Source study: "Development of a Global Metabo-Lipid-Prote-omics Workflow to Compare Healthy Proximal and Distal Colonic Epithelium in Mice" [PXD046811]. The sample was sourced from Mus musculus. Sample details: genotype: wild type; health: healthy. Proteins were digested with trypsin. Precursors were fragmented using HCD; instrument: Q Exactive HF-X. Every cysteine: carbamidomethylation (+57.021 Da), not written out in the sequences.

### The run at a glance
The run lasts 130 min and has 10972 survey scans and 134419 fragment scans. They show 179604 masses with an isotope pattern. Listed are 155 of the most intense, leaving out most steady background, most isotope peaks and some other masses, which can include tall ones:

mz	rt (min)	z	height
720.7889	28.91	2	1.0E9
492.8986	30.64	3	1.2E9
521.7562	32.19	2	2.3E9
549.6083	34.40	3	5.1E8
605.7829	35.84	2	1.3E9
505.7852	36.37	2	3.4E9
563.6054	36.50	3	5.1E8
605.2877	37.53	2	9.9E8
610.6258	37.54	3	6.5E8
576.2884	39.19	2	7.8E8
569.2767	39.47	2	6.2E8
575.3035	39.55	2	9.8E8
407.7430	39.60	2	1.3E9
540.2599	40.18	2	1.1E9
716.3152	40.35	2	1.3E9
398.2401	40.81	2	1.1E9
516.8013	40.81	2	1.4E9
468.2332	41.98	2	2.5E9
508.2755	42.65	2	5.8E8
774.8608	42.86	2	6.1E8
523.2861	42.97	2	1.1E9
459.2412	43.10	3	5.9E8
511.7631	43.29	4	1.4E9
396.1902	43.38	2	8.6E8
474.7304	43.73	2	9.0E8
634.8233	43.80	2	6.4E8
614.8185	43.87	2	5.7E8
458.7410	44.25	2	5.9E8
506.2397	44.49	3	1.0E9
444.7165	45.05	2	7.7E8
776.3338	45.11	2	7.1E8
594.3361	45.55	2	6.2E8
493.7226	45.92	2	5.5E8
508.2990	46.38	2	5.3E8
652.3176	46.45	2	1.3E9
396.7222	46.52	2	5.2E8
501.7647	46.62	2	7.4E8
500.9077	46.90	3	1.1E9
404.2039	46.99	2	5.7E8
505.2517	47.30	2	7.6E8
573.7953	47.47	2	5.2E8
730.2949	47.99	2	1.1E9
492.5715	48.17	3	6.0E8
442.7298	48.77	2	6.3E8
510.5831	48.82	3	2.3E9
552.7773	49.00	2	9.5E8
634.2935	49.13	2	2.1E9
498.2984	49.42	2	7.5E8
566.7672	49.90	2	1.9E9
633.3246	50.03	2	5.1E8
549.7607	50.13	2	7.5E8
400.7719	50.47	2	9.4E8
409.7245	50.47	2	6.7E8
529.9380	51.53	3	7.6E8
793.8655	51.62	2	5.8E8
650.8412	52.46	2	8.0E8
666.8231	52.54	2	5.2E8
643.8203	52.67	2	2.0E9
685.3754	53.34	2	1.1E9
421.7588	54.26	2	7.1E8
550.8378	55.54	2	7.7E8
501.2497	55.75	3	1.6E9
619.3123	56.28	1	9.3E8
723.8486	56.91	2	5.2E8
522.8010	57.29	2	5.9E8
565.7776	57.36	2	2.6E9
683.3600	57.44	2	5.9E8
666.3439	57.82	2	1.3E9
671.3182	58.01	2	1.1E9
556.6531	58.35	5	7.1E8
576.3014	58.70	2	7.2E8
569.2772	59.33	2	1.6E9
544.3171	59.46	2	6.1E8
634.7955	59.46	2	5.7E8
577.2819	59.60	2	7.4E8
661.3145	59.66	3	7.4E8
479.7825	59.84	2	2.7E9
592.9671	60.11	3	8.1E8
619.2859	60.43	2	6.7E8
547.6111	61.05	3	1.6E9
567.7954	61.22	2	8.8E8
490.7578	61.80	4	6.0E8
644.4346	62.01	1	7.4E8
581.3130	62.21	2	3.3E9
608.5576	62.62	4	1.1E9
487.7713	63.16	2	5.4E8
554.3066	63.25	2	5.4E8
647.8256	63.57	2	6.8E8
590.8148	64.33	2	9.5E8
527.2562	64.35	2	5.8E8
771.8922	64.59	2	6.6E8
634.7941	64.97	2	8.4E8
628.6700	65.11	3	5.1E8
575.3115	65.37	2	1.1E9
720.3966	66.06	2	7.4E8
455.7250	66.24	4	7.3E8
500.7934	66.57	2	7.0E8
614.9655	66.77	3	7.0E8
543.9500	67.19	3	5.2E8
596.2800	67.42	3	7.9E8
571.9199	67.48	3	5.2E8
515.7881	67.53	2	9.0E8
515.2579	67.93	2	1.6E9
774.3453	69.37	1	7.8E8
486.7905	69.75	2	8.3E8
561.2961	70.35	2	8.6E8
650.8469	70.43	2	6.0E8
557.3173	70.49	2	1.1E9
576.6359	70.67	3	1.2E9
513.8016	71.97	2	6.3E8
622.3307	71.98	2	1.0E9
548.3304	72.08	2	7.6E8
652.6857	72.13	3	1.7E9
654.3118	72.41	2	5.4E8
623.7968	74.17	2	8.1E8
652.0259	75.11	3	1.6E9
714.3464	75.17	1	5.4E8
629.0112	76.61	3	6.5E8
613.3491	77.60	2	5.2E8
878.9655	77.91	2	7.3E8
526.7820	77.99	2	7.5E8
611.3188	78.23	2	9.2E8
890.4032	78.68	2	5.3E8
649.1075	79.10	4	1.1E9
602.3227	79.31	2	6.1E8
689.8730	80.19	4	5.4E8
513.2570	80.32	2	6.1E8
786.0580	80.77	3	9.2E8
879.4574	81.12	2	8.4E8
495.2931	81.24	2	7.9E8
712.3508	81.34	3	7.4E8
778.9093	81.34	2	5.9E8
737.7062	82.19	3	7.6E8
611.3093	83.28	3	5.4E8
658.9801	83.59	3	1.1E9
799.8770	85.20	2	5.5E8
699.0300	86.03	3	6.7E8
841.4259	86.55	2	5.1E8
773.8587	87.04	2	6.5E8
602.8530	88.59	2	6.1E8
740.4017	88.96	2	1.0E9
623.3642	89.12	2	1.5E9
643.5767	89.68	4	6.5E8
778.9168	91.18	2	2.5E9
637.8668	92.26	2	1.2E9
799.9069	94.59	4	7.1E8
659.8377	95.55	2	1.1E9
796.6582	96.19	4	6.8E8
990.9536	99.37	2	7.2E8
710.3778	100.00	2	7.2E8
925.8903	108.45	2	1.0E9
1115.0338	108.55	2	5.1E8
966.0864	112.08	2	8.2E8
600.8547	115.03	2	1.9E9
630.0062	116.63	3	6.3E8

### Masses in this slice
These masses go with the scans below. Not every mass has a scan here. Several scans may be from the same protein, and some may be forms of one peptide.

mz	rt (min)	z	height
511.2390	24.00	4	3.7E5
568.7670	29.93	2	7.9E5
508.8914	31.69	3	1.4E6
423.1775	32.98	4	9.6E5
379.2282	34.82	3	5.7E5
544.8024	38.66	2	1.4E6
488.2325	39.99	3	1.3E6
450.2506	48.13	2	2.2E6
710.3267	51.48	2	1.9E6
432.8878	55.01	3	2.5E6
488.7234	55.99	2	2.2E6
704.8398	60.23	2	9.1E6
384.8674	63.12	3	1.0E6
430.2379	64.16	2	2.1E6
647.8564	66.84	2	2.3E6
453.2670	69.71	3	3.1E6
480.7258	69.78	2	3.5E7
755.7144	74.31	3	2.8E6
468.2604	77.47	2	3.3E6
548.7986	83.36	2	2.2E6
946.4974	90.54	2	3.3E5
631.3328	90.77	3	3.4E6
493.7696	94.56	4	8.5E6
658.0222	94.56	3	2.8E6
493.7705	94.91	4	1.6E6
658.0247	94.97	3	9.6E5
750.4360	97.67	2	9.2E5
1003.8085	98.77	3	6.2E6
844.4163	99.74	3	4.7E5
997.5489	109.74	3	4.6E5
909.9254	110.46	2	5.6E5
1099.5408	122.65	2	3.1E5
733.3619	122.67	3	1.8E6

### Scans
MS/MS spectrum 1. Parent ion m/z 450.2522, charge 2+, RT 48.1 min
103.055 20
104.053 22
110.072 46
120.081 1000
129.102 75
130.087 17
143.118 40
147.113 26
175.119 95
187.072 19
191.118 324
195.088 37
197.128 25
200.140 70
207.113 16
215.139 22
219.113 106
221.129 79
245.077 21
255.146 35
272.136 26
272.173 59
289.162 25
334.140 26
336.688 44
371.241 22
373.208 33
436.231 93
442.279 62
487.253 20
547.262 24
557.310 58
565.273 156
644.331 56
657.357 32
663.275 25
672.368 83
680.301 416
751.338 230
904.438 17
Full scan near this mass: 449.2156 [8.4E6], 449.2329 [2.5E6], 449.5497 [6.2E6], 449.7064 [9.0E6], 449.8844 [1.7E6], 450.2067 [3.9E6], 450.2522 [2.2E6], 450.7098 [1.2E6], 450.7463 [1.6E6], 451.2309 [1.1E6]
Fragment annotation: y1 = 175.119, y6 = 672.368, y6^2 = 336.688, y4-NH3 = 487.253, y5-H2O = 557.310, a2 = 200.140
Candidate peptides:
* NLPAEISR (60%)
* ELQSAVPR (20%)
The fragments do not clearly separate these candidates.
From: Leucine-rich repeat-containing protein 40 (Lrrc40, Q9CRC8), if the peptide is right

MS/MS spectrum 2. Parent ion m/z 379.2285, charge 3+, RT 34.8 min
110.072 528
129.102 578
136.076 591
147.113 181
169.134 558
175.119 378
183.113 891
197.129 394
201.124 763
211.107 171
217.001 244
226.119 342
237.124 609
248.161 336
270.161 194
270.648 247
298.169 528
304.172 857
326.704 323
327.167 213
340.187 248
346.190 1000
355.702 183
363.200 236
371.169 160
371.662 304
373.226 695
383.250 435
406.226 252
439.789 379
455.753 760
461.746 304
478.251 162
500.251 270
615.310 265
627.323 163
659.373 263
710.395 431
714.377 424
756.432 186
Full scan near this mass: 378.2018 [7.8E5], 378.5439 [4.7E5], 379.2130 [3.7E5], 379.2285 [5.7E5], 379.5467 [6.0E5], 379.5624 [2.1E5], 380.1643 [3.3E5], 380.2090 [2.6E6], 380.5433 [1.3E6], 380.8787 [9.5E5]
Fragment annotation: y1 = 175.119, y4^2 = 270.161, y5^2 = 326.704, y6^2 = 383.250, y7^2 = 439.789, parent-H2O^3 = 373.226, immonium H = 110.072
Candidate peptides:
* QEILLAHRR (99%)
From: Calcium and integrin-binding protein 1 (Cib1, Q9Z0F4)

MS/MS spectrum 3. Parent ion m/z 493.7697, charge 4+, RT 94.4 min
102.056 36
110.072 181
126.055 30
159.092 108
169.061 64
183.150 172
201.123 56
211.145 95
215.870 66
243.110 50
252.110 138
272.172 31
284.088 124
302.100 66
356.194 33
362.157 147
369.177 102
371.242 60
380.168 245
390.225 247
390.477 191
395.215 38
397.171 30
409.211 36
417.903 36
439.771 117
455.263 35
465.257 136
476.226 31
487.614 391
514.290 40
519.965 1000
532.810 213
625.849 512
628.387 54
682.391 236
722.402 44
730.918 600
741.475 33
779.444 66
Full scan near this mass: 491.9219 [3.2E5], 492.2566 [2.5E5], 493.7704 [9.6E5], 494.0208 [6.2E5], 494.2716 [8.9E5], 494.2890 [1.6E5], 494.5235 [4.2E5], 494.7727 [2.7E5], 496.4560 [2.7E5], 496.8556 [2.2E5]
Fragment annotation: y2 = 272.172, y5 = 628.387, y6 = 741.475, y6^2 = 371.242, y7^2 = 439.771, y8^2 = 532.810, y9^2 = 625.849, y10^2 = 682.391, y10^3 = 455.263, y11^2 = 730.918, y11^3 = 487.614, y12^2 = 779.444, y12^3 = 519.965, b3 = 302.100, y11-NH3^2 = 722.402, b2-H2O = 169.061, b3-H2O = 284.088, b4-H2O = 397.171, a1 = 102.056, internal LP-CO = 183.150, internal VT = 201.123, internal LP = 211.145, immonium H = 110.072, immonium W = 159.092
Candidate peptides:
* EGDLPPLWWHIVTRPR (99%)
From: NADH dehydrogenase [ubiquinone] 1 beta subcomplex subunit 9 (Ndufb9, Q9CQJ8)

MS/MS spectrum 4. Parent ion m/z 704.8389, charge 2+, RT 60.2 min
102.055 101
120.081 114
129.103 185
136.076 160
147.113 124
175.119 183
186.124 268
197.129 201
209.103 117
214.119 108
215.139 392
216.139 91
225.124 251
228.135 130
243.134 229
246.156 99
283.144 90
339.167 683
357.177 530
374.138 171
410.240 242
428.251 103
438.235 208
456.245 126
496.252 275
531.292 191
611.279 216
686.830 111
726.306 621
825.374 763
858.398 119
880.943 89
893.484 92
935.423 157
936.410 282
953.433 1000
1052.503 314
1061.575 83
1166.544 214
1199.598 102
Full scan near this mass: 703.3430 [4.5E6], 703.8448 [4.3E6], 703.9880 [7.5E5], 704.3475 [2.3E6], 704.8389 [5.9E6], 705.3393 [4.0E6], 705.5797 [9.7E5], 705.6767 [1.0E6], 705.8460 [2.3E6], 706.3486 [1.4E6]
Fragment annotation: y1 = 175.119, y2 = 246.156, y4 = 496.252, y5 = 611.279, y6 = 726.306, y7 = 825.374, y8 = 953.433, y9 = 1052.503, y10 = 1166.544, b2 = 243.134, b3 = 357.177, b4 = 456.245, y8-H2O = 935.423, y8-NH3 = 936.410, b2-H2O = 225.124, b3-H2O = 339.167, b4-H2O = 438.235, a1 = 102.055, a2 = 215.139, a4 = 428.251, internal NV-CO = 186.124, internal NV = 214.119, internal LN = 228.135, immonium Y = 136.076
Candidate peptides:
* ELNVQVDDSYAR (99%)
From: 1-phosphatidylinositol 4,5-bisphosphate phosphodiesterase delta-1 (Plcd1, Q8R3B1)

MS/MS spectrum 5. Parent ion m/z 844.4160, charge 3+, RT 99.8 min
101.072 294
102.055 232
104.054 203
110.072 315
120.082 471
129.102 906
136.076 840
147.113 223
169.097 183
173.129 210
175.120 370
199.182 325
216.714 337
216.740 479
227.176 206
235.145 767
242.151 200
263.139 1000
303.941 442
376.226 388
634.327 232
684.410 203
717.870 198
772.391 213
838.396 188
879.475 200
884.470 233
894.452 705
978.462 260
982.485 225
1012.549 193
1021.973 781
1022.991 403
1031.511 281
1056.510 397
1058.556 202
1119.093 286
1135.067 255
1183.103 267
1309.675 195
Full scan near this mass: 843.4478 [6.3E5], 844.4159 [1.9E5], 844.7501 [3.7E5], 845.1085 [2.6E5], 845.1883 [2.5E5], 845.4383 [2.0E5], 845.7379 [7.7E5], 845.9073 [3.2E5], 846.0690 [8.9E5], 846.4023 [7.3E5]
Fragment annotation: y1 = 175.120, y7 = 894.452, y8 = 1031.511, y16^2 = 978.462, y17^2 = 1021.973, y19^2 = 1135.067, b2 = 263.139, b3 = 376.226, a2 = 235.145, internal LL-CO = 199.182, internal LL = 227.176, immonium Q = 101.072, immonium H = 110.072, immonium F = 120.082, immonium Y = 136.076
Candidate peptides:
* YVLLSNDNAFLSYHPYPFSQR (90%)
From: Alpha-L-iduronidase (Idua, P48441)

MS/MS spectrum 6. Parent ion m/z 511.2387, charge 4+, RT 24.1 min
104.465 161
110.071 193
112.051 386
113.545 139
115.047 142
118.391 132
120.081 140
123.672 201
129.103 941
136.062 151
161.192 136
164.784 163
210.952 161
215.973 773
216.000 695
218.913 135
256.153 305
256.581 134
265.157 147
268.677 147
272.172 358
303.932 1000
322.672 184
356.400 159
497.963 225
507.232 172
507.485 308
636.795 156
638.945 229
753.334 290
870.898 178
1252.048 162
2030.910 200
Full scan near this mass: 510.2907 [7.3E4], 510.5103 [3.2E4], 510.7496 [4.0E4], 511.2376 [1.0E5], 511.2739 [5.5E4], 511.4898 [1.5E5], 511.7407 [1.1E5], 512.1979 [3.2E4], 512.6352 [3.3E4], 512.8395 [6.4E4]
Fragment annotation: y2 = 272.172, y4^2 = 265.157, y5^2 = 322.672, b7 = 753.334, y4-H2O^2 = 256.153, y11-NH3^2 = 636.795, immonium F = 120.081
Candidate peptides:
* KSSSFSEEKGESDDEKPR (60%)
From: Apoptotic chromatin condensation inducer in the nucleus (Acin1, Q9JIX8), if the peptide is right

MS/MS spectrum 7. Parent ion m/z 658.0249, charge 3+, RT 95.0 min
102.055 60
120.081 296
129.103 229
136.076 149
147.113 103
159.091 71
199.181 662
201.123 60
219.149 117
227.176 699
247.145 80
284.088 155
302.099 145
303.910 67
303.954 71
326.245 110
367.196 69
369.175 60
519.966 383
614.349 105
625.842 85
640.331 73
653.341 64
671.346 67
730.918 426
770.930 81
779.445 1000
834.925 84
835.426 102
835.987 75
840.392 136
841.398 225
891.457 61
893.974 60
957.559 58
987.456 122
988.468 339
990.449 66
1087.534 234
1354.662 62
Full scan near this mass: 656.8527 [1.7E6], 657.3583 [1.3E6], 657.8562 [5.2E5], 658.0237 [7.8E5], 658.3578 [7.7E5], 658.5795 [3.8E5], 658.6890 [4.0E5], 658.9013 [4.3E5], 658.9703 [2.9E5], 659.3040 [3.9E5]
Same neutral mass as scan 3, at another charge. The peaks in common include that scan's b3, y11^2 and y12^2.
Fragment annotation: y11^2 = 730.918, y12^2 = 779.445, y13^2 = 835.987, b3 = 302.099, y12-NH3^2 = 770.930, b3-H2O = 284.088, a1 = 102.055, immonium W = 159.091
Candidate peptides:
* EGDLPPLWWHIVTRPR (90%)
From: NADH dehydrogenase [ubiquinone] 1 beta subcomplex subunit 9 (Ndufb9, Q9CQJ8)
Another precursor seems to contribute: LLVFGGMVEYGK/2 at m/z 656.85, with y1 = 147.113, b2 = 227.176, b3 = 326.245, y3 = 367.196, y8 = 840.392, y9 = 987.456

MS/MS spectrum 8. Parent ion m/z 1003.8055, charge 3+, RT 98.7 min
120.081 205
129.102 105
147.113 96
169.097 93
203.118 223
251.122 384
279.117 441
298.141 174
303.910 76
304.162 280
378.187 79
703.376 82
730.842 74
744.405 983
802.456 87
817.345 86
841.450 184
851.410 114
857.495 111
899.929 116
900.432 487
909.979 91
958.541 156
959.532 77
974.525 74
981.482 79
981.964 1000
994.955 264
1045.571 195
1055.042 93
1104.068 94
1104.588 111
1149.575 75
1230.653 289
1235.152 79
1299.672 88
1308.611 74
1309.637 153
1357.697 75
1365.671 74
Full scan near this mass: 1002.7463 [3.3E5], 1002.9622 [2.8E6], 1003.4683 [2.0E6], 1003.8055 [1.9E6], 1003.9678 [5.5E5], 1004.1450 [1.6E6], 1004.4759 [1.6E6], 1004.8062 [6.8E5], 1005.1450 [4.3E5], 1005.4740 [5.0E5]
Fragment annotation: y1 = 147.113, y6 = 744.405, y7 = 857.495, y8 = 958.541, y9 = 1045.571, y11 = 1230.653, y19^2 = 1055.042, y24^2 = 1365.671, b2 = 279.117, b3 = 378.187, y1-H2O = 129.102, a2 = 251.122, immonium F = 120.081
Candidate peptides:
* FMVEDYDSSSKNDFIGQSTIPWNSLK picked at isotope +1 (90%)
From: 1-phosphatidylinositol 4,5-bisphosphate phosphodiesterase delta-1 (Plcd1, Q8R3B1)

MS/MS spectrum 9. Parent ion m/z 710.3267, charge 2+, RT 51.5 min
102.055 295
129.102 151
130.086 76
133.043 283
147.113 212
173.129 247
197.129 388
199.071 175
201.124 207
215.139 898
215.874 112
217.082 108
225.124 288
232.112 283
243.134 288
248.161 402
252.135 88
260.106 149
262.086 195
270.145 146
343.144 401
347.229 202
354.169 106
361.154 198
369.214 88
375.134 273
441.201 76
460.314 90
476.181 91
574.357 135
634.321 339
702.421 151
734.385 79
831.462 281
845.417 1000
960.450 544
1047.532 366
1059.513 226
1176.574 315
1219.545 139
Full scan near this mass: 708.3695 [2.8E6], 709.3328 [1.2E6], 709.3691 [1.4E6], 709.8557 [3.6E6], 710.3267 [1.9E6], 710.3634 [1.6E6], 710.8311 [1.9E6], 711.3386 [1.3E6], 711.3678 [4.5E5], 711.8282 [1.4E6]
Fragment annotation: y1 = 147.113, y5 = 634.321, y7 = 845.417, y8 = 960.450, y9 = 1059.513, y10 = 1219.545, b2 = 201.124, b3 = 361.154, y1-H2O = 129.102, y1-NH3 = 130.086, b3-H2O = 343.144, a2 = 173.129, internal CVD = 375.134, internal TCVD = 476.181, immonium E = 102.055, immonium C(cam) = 133.043
Candidate peptides:
* VTCVDPNPNFEK (90%)
From: Thiol S-methyltransferase TMT1B (Tmt1b, Q9DD20)
Another precursor seems to contribute: EIESEEQNLVTK/2 at m/z 709.85, with b2 = 243.134, y2 = 248.161, y3 = 347.229, y4 = 460.314, y5 = 574.357, y6 = 702.421, y7 = 831.462, y9 = 1047.532, y10 = 1176.574

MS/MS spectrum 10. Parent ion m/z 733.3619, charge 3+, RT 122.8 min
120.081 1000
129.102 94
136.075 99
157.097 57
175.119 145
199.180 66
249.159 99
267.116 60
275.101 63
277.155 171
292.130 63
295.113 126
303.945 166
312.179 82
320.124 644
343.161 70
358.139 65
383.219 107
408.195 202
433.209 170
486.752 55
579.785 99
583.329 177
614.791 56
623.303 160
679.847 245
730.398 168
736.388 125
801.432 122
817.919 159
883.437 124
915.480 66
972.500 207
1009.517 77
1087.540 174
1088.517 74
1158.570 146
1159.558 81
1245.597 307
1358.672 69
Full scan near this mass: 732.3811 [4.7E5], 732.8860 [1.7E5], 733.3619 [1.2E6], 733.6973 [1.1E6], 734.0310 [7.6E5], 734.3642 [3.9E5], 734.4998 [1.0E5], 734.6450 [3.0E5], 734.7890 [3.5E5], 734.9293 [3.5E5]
Fragment annotation: y1 = 175.119, y2 = 312.179, y3 = 383.219, y5 = 583.329, y6 = 730.398, y7 = 801.432, y8 = 915.480, y9 = 972.500, y9^2 = 486.752, y10 = 1087.540, y11 = 1158.570, y11^2 = 579.785, y12 = 1245.597, y12^2 = 623.303, y13 = 1358.672, y13^2 = 679.847, y14^2 = 736.388, y15^2 = 817.919, y16^2 = 883.437, b3 = 320.124, b4 = 433.209, y12-NH3^2 = 614.791, a3 = 292.130, internal YL-CO = 249.159, internal MY-CO = 267.116, internal YL = 277.155, internal MY = 295.113, internal LMY = 408.195, immonium F = 120.081, immonium Y = 136.075
Candidate peptides:
* DGFLMYLLSADGNAFSLAHR (99%)
From: 1-phosphatidylinositol 4,5-bisphosphate phosphodiesterase delta-1 (Plcd1, Q8R3B1)

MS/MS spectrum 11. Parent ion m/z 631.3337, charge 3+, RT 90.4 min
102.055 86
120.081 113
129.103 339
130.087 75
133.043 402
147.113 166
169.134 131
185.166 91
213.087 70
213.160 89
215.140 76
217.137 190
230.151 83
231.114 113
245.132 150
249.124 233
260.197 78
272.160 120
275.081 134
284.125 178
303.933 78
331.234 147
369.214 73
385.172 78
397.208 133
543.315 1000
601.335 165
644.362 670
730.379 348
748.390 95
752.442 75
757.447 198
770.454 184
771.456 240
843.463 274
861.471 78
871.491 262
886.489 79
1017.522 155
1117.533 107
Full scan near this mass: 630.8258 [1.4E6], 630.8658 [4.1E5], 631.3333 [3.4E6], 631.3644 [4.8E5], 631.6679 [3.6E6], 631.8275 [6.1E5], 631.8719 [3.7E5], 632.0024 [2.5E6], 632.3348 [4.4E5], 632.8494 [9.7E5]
Fragment annotation: y1 = 147.113, y2 = 260.197, y3 = 331.234, y5 = 543.315, y5^2 = 272.160, y6 = 644.362, y7 = 757.447, y8 = 871.491, b6 = 748.390, b7 = 861.471, y1-H2O = 129.103, y1-NH3 = 130.087, b5-H2O = 601.335, b6-H2O = 730.379, b7-H2O = 843.463, b9-H2O = 1117.533, a1 = 102.055, a2 = 249.124, internal PD = 213.087, internal LT = 215.140, internal TK = 230.151, internal CN = 275.081, internal PDA = 284.125, internal TPDA = 385.172, internal PDAL = 397.208, immonium F = 120.081, immonium C(cam) = 133.043
Candidate peptides:
* EFTKLEICNLTPDALK (99%)
From: Calpain-1 catalytic subunit (Capn1, O35350)

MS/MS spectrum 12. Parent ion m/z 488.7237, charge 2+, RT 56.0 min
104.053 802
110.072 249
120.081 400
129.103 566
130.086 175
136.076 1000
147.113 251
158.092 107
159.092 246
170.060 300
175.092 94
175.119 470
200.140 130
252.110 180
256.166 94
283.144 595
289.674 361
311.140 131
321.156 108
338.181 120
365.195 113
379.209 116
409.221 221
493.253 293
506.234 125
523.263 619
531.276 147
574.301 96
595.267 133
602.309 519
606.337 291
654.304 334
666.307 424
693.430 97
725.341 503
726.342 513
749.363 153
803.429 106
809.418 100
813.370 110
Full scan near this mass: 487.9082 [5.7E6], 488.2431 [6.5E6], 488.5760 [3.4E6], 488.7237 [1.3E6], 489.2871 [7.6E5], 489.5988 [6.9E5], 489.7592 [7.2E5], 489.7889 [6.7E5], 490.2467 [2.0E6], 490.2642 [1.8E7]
Fragment annotation: y1 = 175.119, y4 = 595.267, y5 = 666.307, y6 = 813.370, b2 = 311.140, y1-NH3 = 158.092, y5-CH4SO = 602.309, a2 = 283.144, immonium M = 104.053, immonium F = 120.081, immonium Y = 136.076
Candidate peptides:
* YFACLM(ox)R (99%)
From: NADH dehydrogenase [ubiquinone] 1 beta subcomplex subunit 9 (Ndufb9, Q9CQJ8)

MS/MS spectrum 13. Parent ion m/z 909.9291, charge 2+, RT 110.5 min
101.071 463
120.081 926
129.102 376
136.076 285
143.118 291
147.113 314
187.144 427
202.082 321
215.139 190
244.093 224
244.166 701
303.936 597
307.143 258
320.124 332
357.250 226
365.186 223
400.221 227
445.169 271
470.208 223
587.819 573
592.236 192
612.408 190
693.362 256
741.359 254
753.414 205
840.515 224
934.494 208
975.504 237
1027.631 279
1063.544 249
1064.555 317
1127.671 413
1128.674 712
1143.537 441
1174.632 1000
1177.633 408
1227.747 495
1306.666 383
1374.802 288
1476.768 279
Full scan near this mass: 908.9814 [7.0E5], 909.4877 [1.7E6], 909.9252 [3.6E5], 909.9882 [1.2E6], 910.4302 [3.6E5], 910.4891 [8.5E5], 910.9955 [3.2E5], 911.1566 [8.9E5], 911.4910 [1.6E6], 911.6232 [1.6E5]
Fragment annotation: y1 = 147.113, y2 = 307.143, y3 = 470.208, y6 = 741.359, y10 = 1143.537, y1-H2O = 129.102, a2 = 143.118, internal FGD = 320.124, immonium F = 120.081, immonium Y = 136.076
Candidate peptides:
* GIFGDWSDSISALYCK (90%)
From: Syncollin (Sycn, Q8VCK7)
Another precursor seems to contribute: TLQGLEIELQSQLSMK/2 at m/z 909.48, with b2 = 215.139, y3 = 365.186, b4 = 400.221, y6 = 693.362, y9 = 1063.544

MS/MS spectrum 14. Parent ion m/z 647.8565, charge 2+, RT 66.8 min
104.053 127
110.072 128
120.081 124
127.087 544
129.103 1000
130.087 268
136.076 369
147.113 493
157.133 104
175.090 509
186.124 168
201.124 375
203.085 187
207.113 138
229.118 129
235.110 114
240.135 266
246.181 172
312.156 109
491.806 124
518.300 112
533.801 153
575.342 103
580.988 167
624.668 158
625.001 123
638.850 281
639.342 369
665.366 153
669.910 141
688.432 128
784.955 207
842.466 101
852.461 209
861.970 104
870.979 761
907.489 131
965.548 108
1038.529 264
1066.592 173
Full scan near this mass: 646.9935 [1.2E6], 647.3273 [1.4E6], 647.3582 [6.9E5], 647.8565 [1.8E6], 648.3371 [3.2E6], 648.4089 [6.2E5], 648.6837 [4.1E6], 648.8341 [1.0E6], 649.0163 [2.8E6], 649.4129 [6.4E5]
Fragment annotation: y1 = 147.113, y2 = 246.181, y6 = 852.461, y7 = 965.548, y8 = 1066.592, y8^2 = 533.801, b2 = 229.118, y1-H2O = 129.103, y1-NH3 = 130.087, b3-H2O = 312.156, a2 = 201.124, parent-H2O^2 = 638.850, parent-NH3^2 = 639.342, immonium Y = 136.076
Candidate peptides:
* EVTIKEWYVK (99%)
From: Lipoamide acyltransferase component of branched-chain alpha-keto acid dehydrogenase complex, mitochondrial (Dbt, P53395)

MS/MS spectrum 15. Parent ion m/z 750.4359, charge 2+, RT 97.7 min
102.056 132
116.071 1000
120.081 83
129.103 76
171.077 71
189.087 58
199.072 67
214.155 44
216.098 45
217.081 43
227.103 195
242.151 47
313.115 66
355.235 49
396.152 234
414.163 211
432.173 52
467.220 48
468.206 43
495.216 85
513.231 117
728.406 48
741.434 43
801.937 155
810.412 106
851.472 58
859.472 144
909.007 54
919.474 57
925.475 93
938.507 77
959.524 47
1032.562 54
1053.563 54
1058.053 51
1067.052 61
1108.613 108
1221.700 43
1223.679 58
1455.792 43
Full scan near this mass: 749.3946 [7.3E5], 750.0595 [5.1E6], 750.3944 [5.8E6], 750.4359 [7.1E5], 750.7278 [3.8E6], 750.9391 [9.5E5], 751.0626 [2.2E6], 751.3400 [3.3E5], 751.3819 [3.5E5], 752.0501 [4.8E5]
Fragment annotation: y8 = 919.474, y9 = 1032.562, b2 = 242.151, b3 = 355.235, y1-H2O = 129.103, a2 = 214.155, parent-H2O^2 = 741.434, immonium E = 102.056
Candidate peptides:
* QLLLINESIESIK (90%)
From: Leucine rich adaptor protein 1-like (Lurap1l, Q8K2P1)

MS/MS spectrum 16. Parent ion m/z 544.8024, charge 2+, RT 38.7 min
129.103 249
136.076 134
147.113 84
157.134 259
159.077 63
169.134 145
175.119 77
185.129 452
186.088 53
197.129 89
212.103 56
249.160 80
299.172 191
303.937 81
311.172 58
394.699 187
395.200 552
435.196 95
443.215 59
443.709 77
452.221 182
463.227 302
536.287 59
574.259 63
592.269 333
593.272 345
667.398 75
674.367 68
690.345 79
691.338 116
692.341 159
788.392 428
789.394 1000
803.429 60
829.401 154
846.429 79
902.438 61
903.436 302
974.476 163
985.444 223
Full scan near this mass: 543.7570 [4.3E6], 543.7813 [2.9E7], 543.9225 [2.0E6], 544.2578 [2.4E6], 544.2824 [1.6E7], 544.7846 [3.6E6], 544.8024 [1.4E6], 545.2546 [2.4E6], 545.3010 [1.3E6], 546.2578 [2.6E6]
Fragment annotation: none made
Candidate peptides: unidentified
Several fragments fit a peptide of similar m/z: IANPVEGSSGR/2 at m/z 543.78, with y1 = 175.119, b2 = 185.129, b3 = 299.172, y5 = 463.227, y6 = 592.269, y7 = 691.338, y8 = 788.392, y9 = 902.438

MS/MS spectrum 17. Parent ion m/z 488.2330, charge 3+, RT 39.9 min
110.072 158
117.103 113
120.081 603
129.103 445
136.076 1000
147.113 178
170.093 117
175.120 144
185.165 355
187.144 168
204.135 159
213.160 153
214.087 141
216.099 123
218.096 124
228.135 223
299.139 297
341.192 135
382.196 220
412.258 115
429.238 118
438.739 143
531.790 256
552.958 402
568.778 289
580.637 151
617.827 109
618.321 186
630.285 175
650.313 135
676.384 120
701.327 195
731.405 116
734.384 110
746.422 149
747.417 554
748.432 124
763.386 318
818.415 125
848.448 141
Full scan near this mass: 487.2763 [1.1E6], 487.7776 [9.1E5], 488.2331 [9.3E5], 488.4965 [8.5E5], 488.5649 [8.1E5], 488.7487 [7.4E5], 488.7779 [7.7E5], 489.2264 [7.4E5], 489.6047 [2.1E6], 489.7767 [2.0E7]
Fragment annotation: y1 = 175.120, b9 = 763.386, immonium H = 110.072
Candidate peptides:
* APGQPPGSALCHDR (60%)
From: Integrin beta-like protein 1 (Itgbl1, Q8VDV0), if the peptide is right

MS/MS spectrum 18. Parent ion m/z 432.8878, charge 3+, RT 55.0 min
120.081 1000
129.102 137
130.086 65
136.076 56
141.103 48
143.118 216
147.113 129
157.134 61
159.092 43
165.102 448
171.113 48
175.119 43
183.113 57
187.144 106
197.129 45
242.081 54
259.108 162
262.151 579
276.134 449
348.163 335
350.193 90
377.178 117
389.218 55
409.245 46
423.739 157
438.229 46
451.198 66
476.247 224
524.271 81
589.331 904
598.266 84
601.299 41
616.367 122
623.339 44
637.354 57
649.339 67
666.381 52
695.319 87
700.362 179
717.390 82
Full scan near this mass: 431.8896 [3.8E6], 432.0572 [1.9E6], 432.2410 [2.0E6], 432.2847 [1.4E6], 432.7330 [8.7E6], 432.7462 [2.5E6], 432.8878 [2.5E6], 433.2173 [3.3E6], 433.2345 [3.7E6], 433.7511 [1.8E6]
Fragment annotation: y1 = 147.113, y5 = 666.381, y1-H2O = 129.102, y1-NH3 = 130.086, immonium Y = 136.076, immonium W = 159.092
Candidate peptides:
* LWDTDVEYKK (60%)
From: Transducin beta-like protein 2 (Tbl2, Q9R099), if the peptide is right

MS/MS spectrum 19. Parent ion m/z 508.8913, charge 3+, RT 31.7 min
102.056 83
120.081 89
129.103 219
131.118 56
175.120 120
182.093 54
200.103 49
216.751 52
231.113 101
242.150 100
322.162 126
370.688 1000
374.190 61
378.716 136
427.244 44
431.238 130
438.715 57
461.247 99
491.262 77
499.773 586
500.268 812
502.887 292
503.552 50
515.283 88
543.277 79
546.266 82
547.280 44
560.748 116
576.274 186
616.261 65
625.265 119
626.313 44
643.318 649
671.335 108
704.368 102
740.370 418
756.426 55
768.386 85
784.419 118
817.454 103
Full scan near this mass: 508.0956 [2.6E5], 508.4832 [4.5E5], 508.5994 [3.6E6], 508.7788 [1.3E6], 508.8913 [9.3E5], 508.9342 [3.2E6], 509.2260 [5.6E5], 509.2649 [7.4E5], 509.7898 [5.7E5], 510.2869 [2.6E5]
Fragment annotation: y1 = 175.120, y6^2 = 374.190, y7^2 = 438.715, y9^2 = 560.748, y10^2 = 625.265, y10-H2O^2 = 616.261, parent-H2O^3 = 502.887, immonium E = 102.056, immonium F = 120.081
Candidate peptides:
* QFEDEEGEERTR (90%)
From: Apoptotic chromatin condensation inducer in the nucleus (Acin1, Q9JIX8)

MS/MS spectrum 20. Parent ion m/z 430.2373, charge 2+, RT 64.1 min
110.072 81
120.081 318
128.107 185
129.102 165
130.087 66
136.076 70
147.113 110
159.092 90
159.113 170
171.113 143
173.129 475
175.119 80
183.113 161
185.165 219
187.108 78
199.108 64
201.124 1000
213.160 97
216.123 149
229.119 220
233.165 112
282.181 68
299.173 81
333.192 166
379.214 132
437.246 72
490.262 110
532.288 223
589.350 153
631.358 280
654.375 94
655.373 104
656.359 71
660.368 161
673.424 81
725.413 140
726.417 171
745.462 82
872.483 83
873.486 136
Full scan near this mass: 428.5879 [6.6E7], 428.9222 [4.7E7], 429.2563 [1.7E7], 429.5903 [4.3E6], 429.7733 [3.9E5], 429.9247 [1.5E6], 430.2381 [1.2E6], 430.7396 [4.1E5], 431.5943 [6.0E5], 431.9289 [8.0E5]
Fragment annotation: y1 = 147.113, y2 = 333.192, y4 = 532.288, y5 = 631.358, b2 = 229.119, y1-H2O = 129.102, y1-NH3 = 130.087, a2 = 201.124, internal VAQ = 299.173, immonium W = 159.092
Candidate peptides:
* DLVAQWK (98%)
From: Elongin-A (Eloa, Q8CB77)

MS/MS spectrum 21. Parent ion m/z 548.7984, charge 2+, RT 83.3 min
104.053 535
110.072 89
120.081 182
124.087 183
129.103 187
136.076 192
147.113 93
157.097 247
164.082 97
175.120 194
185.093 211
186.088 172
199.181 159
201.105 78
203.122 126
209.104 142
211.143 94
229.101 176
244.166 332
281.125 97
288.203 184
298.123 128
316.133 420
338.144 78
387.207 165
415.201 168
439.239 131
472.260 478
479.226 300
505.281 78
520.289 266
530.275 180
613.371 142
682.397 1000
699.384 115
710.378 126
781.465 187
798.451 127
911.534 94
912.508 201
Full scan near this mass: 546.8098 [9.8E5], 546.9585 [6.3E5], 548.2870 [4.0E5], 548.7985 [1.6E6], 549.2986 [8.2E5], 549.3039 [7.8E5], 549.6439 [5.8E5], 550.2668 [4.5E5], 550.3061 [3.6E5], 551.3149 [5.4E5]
Fragment annotation: y1 = 147.113, y2 = 244.166, y4 = 472.260, y6 = 682.397, y7 = 781.465, y8 = 912.508, y9^2 = 505.281, b2 = 185.093, b3 = 316.133, b4 = 415.201, y1-H2O = 129.103, b3-H2O = 298.123, a2 = 157.097, a4 = 387.207, internal PM-CO = 201.105, internal PL = 211.143, internal PM = 229.101, internal PLPM = 439.239, immonium M = 104.053
Candidate peptides:
* SPMVPLPMPK (99%)
From: Carnitine O-acetyltransferase (Crat, P47934)

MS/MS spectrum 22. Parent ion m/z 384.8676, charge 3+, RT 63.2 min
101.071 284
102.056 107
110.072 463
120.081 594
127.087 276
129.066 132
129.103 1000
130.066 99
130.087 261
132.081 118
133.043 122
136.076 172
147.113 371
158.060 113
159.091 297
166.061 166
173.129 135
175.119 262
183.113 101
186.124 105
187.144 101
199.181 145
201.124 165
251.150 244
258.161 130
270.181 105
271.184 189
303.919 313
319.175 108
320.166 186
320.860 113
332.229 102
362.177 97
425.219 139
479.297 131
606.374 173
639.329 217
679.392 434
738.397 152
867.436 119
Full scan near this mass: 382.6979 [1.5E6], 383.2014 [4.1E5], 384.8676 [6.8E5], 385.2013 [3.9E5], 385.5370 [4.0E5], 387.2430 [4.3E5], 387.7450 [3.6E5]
Fragment annotation: y1 = 147.113, y3 = 332.229, y4 = 479.297, y5 = 639.329, y5^2 = 320.166, y6 = 738.397, y7 = 867.436, y1-H2O = 129.103, y1-NH3 = 130.087, y7-H2O^2 = 425.219, a2 = 258.161, immonium E = 102.056, immonium F = 120.081, immonium C(cam) = 133.043, immonium W = 159.091
Candidate peptides:
* VWEVCFGKK (99%)
From: Transducin beta-like protein 2 (Tbl2, Q9R099)

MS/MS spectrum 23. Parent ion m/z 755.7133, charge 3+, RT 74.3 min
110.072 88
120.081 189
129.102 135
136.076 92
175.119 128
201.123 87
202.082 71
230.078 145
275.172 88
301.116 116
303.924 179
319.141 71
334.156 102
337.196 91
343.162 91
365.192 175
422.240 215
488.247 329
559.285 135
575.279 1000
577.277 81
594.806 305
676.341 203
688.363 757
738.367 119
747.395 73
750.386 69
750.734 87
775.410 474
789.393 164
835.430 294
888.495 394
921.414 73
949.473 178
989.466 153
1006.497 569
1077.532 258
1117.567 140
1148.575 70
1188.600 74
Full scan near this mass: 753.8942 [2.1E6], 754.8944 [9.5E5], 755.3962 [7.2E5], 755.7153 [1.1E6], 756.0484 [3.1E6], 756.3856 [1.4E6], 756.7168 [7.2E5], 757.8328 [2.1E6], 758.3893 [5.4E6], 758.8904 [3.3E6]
Fragment annotation: y1 = 175.119, y4 = 488.247, y5 = 575.279, y6 = 688.363, y7 = 835.430, y8 = 949.473, y9 = 1006.497, y10 = 1077.532, y11 = 1148.575, b4 = 365.192, b6 = 577.277, b7 = 676.341, b8 = 775.410, b9 = 888.495, b11 = 1117.567, b11^2 = 559.285, b12 = 1188.600, b12^2 = 594.806, b16^2 = 789.393, y9-NH3 = 989.466, a4 = 337.196, internal IS = 201.123, internal NN(deam)-CO = 202.082, internal NN(deam) = 230.078, internal NN(deam)A = 301.116, internal GNF = 319.141, internal INN(deam) = 343.162, immonium H = 110.072, immonium F = 120.081
Candidate peptides:
* VAGHPDVVINN(deam)AAGNFISPSER (65%)
* VAGHPDVVIN(deam)NAAGNFISPSER (30%)
The doubt is over which residue is modified.
From: 2,4-dienoyl-CoA reductase [(3E)-enoyl-CoA-producing], mitochondrial (Decr1, Q9CQ62)

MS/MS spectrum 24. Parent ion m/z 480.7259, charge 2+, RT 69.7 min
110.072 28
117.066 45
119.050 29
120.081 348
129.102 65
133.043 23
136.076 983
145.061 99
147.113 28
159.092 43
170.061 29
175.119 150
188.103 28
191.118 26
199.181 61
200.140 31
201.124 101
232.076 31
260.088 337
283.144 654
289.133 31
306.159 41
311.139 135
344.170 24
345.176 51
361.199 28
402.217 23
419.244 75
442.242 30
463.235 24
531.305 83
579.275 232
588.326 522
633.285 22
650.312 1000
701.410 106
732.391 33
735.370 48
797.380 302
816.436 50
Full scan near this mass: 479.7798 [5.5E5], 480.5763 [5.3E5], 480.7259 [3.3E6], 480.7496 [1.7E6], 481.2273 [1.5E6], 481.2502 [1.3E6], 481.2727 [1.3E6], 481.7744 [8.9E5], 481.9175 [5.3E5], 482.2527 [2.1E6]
Compared with scan 12, the neutral mass is about 16.00 Da lighter. Shared peaks include scan 12's b2 and y1. Shifted by that mass: scan 12's y4 to 579.275, y5 to 650.312, y6 to 797.380.
Fragment annotation: y1 = 175.119, y2 = 306.159, y3 = 419.244, y4 = 579.275, y5 = 650.312, y6 = 797.380, b2 = 311.139, y2-NH3 = 289.133, y3-NH3 = 402.217, y5-NH3 = 633.285, a2 = 283.144, internal AC = 232.076, immonium F = 120.081, immonium C(cam) = 133.043, immonium Y = 136.076
Candidate peptides:
* YFACLMR (99%)
From: NADH dehydrogenase [ubiquinone] 1 beta subcomplex subunit 9 (Ndufb9, Q9CQJ8)
Another precursor seems to contribute: SGDIGGLWR/2 at m/z 480.75, with b2 = 145.061, b3 = 260.088, y2 = 361.199, y4 = 531.305, y5 = 588.326, y6 = 701.410, y7 = 816.436

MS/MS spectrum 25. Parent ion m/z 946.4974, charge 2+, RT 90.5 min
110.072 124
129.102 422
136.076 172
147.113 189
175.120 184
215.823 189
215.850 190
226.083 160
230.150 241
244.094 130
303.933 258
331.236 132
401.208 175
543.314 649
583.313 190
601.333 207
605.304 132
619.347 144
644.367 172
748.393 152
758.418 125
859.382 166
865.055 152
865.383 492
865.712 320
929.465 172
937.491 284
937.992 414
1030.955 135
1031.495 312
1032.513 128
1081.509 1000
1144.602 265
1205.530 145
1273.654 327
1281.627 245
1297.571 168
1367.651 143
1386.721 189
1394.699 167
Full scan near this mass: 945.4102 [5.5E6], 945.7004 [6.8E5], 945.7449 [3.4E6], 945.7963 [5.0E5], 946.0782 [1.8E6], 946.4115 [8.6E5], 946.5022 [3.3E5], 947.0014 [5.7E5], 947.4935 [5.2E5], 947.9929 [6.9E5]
The same neutral mass as scan 11, at another charge and at about the same time. Recurring here: scan 11's b6, y1, y3, y5 and y6.
Fragment annotation: y1 = 147.113, y3 = 331.236, y5 = 543.314, y6 = 644.367, y10 = 1144.602, y11 = 1273.654, y12 = 1386.721, b5 = 619.347, b6 = 748.393, y1-H2O = 129.102, b5-H2O = 601.333, parent-H2O^2 = 937.491, parent-NH3^2 = 937.992
Candidate peptides:
* EFTKLEICNLTPDALK (90%)
From: Calpain-1 catalytic subunit (Capn1, O35350)

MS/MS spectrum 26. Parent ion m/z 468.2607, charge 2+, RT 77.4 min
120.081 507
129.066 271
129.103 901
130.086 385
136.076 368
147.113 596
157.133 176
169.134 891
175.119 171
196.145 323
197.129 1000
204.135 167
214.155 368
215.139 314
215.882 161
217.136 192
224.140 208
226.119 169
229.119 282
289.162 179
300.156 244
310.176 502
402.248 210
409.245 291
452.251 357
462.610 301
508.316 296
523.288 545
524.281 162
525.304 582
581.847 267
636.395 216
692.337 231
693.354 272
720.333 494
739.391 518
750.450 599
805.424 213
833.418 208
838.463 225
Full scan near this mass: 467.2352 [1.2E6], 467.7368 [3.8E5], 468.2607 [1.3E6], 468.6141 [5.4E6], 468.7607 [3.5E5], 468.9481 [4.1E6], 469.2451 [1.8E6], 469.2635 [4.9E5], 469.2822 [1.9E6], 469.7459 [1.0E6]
Fragment annotation: y1 = 147.113, y2 = 204.135, y7 = 739.391, y8 = 838.463, b2 = 197.129, y1-H2O = 129.103, y1-NH3 = 130.086, a2 = 169.134
Candidate peptides:
* PVGPHIMGK (98%)
From: Thiol S-methyltransferase TMT1B (Tmt1b, Q9DD20)

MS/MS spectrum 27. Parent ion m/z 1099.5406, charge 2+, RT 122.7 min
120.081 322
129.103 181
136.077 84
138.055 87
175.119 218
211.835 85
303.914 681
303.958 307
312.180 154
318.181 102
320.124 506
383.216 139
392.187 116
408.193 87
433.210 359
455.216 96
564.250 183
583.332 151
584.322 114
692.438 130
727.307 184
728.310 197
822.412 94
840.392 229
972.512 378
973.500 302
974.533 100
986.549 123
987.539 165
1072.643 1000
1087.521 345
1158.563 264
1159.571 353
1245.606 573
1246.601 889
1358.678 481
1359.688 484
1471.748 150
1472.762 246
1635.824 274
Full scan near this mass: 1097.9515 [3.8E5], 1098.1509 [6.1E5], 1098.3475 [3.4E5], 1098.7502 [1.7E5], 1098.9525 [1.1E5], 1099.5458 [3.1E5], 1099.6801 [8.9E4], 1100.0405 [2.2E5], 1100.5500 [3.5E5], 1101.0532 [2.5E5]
Same neutral mass as scan 10, in a different charge state and at about the same time. Shared peaks include scan 10's y2, y3, y5, y9, y10, y11, y12 and y13.
Fragment annotation: y1 = 175.119, y2 = 312.180, y3 = 383.216, y5 = 583.332, y9 = 972.512, y10 = 1087.521, y11 = 1158.563, y12 = 1245.606, y13 = 1358.678, y14 = 1471.748, b3 = 320.124, b4 = 433.210, b5 = 564.250, b6 = 727.307, b7 = 840.392, internal GFL = 318.181, internal LMY = 408.193, immonium F = 120.081, immonium Y = 136.077, y11 M+1 = 1159.571, y13 M+1 = 1359.688, y14 M+1 = 1472.762
Candidate peptides:
* DGFLMYLLSADGNAFSLAHR (99%)
From: 1-phosphatidylinositol 4,5-bisphosphate phosphodiesterase delta-1 (Plcd1, Q8R3B1)

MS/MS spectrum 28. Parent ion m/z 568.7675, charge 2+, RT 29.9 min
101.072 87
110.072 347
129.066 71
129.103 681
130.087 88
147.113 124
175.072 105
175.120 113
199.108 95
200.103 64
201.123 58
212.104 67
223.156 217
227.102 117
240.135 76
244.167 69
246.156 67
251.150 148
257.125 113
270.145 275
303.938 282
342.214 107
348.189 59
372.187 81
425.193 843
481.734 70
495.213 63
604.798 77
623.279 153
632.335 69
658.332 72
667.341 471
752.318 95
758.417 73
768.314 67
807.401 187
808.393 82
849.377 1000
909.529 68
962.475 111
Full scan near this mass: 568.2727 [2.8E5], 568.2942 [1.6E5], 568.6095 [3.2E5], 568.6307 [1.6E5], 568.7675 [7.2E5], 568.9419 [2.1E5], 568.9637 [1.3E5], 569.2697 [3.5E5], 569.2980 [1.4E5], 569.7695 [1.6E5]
Fragment annotation: y1 = 147.113, y5 = 623.279, y6 = 752.318, y7 = 849.377, y7^2 = 425.193, y8^2 = 481.734, b2 = 175.072, y1-H2O = 129.103, y1-NH3 = 130.087, b3-H2O = 270.145, internal PE-CO = 199.108, internal SL = 201.123, internal PE = 227.102, immonium Q = 101.072
Candidate peptides:
* SSLPECSTQK (99%)
From: Apoptotic chromatin condensation inducer in the nucleus (Acin1, Q9JIX8)

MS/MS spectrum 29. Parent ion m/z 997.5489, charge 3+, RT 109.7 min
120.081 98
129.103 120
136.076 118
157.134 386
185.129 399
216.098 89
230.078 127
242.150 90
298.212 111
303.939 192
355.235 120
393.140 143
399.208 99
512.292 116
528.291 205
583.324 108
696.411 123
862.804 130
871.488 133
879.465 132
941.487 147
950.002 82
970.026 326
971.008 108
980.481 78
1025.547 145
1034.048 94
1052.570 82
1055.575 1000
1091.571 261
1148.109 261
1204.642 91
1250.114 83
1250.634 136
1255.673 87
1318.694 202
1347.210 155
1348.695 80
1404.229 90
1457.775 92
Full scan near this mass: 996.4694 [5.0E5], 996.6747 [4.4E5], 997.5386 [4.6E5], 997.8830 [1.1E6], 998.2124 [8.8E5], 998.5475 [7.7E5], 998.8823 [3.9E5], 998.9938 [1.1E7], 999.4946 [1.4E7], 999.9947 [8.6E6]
Fragment annotation: y7 = 871.488, y9 = 1055.575, y9^2 = 528.291, y11 = 1255.673, y13 = 1457.775, y18^2 = 970.026, y19^2 = 1034.048, y20^2 = 1091.571, y21^2 = 1148.109, y22^2 = 1204.642, y24^2 = 1318.694, y25^2 = 1347.210, b2 = 185.129, b3 = 298.212, b4 = 355.235, b6 = 583.324, b7 = 696.411, b10 = 1052.570, y1-H2O = 129.103, y8-NH3 = 941.487, y19-NH3^2 = 1025.547, a2 = 157.134, internal QL = 242.150, internal LGPM = 399.208
Candidate peptides:
* AILGPMLLDQPLDGVTTSLPSPEQLKEK (90%)
From: 1-phosphatidylinositol 4,5-bisphosphate phosphodiesterase delta-1 (Plcd1, Q8R3B1)

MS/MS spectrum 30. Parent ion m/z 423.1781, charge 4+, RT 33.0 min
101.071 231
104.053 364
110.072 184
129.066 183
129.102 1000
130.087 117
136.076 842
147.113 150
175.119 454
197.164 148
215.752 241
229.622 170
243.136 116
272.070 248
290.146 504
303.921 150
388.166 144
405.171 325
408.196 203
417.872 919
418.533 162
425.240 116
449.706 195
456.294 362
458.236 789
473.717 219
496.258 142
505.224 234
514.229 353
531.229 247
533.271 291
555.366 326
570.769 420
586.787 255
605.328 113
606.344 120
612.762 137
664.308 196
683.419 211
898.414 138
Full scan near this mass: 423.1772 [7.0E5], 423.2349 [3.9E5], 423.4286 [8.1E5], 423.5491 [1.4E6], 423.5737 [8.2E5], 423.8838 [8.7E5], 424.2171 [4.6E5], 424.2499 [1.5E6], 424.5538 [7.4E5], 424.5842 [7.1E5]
Fragment annotation: none made
Candidate peptides: unassigned
Several fragments fit a peptide of similar m/z: KIEAYMKDDR/3 at m/z 423.55, with y1 = 175.119, y2 = 290.146, y3 = 405.171, y4 = 533.271, b5 = 605.328, y5 = 664.308, y7 = 898.414

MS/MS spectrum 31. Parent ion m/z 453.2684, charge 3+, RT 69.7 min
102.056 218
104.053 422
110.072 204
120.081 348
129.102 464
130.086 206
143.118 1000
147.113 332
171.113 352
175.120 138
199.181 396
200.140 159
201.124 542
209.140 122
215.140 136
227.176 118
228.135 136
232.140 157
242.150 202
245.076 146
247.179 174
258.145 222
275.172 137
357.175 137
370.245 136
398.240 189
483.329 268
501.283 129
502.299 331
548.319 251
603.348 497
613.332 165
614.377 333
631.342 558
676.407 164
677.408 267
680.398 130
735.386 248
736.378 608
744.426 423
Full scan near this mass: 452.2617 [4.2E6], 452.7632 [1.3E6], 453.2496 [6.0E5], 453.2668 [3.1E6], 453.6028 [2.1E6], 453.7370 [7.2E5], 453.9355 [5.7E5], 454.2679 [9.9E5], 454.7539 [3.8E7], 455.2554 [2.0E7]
Fragment annotation: y1 = 147.113, y2 = 275.172, y4 = 502.299, y5 = 631.342, y6 = 744.426, b4 = 370.245, b5 = 483.329, y1-H2O = 129.102, y1-NH3 = 130.086, y2-NH3 = 258.145, y5-H2O = 613.332, internal GAL = 242.150, internal LEN = 357.175, immonium E = 102.056, immonium M = 104.053
Candidate peptides:
* LKGALMLENLQK (99%)
From: Apoptotic chromatin condensation inducer in the nucleus (Acin1, Q9JIX8)

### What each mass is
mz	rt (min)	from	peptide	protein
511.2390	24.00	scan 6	KSSSFSEEKGESDDEKPR (uncertain)	Acin1, if the peptide is right
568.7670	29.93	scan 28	SSLPECSTQK	Acin1
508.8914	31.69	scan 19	QFEDEEGEERTR	Acin1
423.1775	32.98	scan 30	unlabelled	-
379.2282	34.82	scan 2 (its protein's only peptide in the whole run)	QEILLAHRR	Cib1 (rests on one peptide)
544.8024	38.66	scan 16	unlabelled	-
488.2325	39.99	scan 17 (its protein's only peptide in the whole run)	APGQPPGSALCHDR (uncertain)	Itgbl1, if the peptide is right (rests on one peptide)
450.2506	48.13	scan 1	NLPAEISR (uncertain)	Lrrc40, if the peptide is right
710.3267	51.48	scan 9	VTCVDPNPNFEK	Tmt1b
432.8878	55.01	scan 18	LWDTDVEYKK (uncertain)	Tbl2, if the peptide is right
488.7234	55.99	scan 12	YFACLM(ox)R	Ndufb9
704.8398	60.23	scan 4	ELNVQVDDSYAR	Plcd1
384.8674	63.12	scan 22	VWEVCFGKK	Tbl2
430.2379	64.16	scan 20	DLVAQWK	Eloa
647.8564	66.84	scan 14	EVTIKEWYVK	Dbt
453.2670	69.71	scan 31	LKGALMLENLQK	Acin1
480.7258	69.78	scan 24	YFACLMR	Ndufb9
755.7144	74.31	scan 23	VAGHPDVVINN(deam)AAGNFISPSER (site uncertain)	Decr1
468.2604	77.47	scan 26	PVGPHIMGK	Tmt1b
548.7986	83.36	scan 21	SPMVPLPMPK	Crat
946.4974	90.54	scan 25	EFTKLEICNLTPDALK	Capn1
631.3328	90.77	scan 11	EFTKLEICNLTPDALK	Capn1
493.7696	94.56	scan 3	EGDLPPLWWHIVTRPR	Ndufb9
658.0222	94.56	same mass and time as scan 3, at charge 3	EGDLPPLWWHIVTRPR	Ndufb9
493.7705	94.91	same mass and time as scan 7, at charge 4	EGDLPPLWWHIVTRPR	Ndufb9
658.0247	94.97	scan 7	EGDLPPLWWHIVTRPR	Ndufb9
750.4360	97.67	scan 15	QLLLINESIESIK	Lurap1l
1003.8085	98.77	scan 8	FMVEDYDSSSKNDFIGQSTIPWNSLK picked at isotope +1	Plcd1
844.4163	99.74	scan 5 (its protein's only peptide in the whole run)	YVLLSNDNAFLSYHPYPFSQR	Idua (rests on one peptide)
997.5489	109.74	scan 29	AILGPMLLDQPLDGVTTSLPSPEQLKEK	Plcd1
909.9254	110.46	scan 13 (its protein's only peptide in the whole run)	GIFGDWSDSISALYCK	Sycn (rests on one peptide)
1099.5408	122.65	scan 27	DGFLMYLLSADGNAFSLAHR	Plcd1
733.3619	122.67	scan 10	DGFLMYLLSADGNAFSLAHR	Plcd1

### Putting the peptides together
- Scans 3, 7, 12 and 24: 2 peptides of NADH dehydrogenase [ubiquinone] 1 beta subcomplex subunit 9 (Ndufb9, Q9CQJ8). These scans cover residues 39-45 and 160-175 of its 179 residues.
- Scans 4, 8, 10, 27 and 29: 4 peptides of 1-phosphatidylinositol 4,5-bisphosphate phosphodiesterase delta-1 (Plcd1, Q8R3B1). These scans cover residues 171-182, 273-292, 407-434 and 702-727 of its 756 residues.
- Scans 9 and 26: 2 peptides of Thiol S-methyltransferase TMT1B (Tmt1b, Q9DD20). These scans cover residues 94-105 and 233-241 of its 244 residues.
- Scans 19, 28 and 31: 3 peptides of Apoptotic chromatin condensation inducer in the nucleus (Acin1, Q9JIX8). These scans cover residues 102-113, 305-316 and 508-517 of its 1338 residues. Scan 6 may belong here too.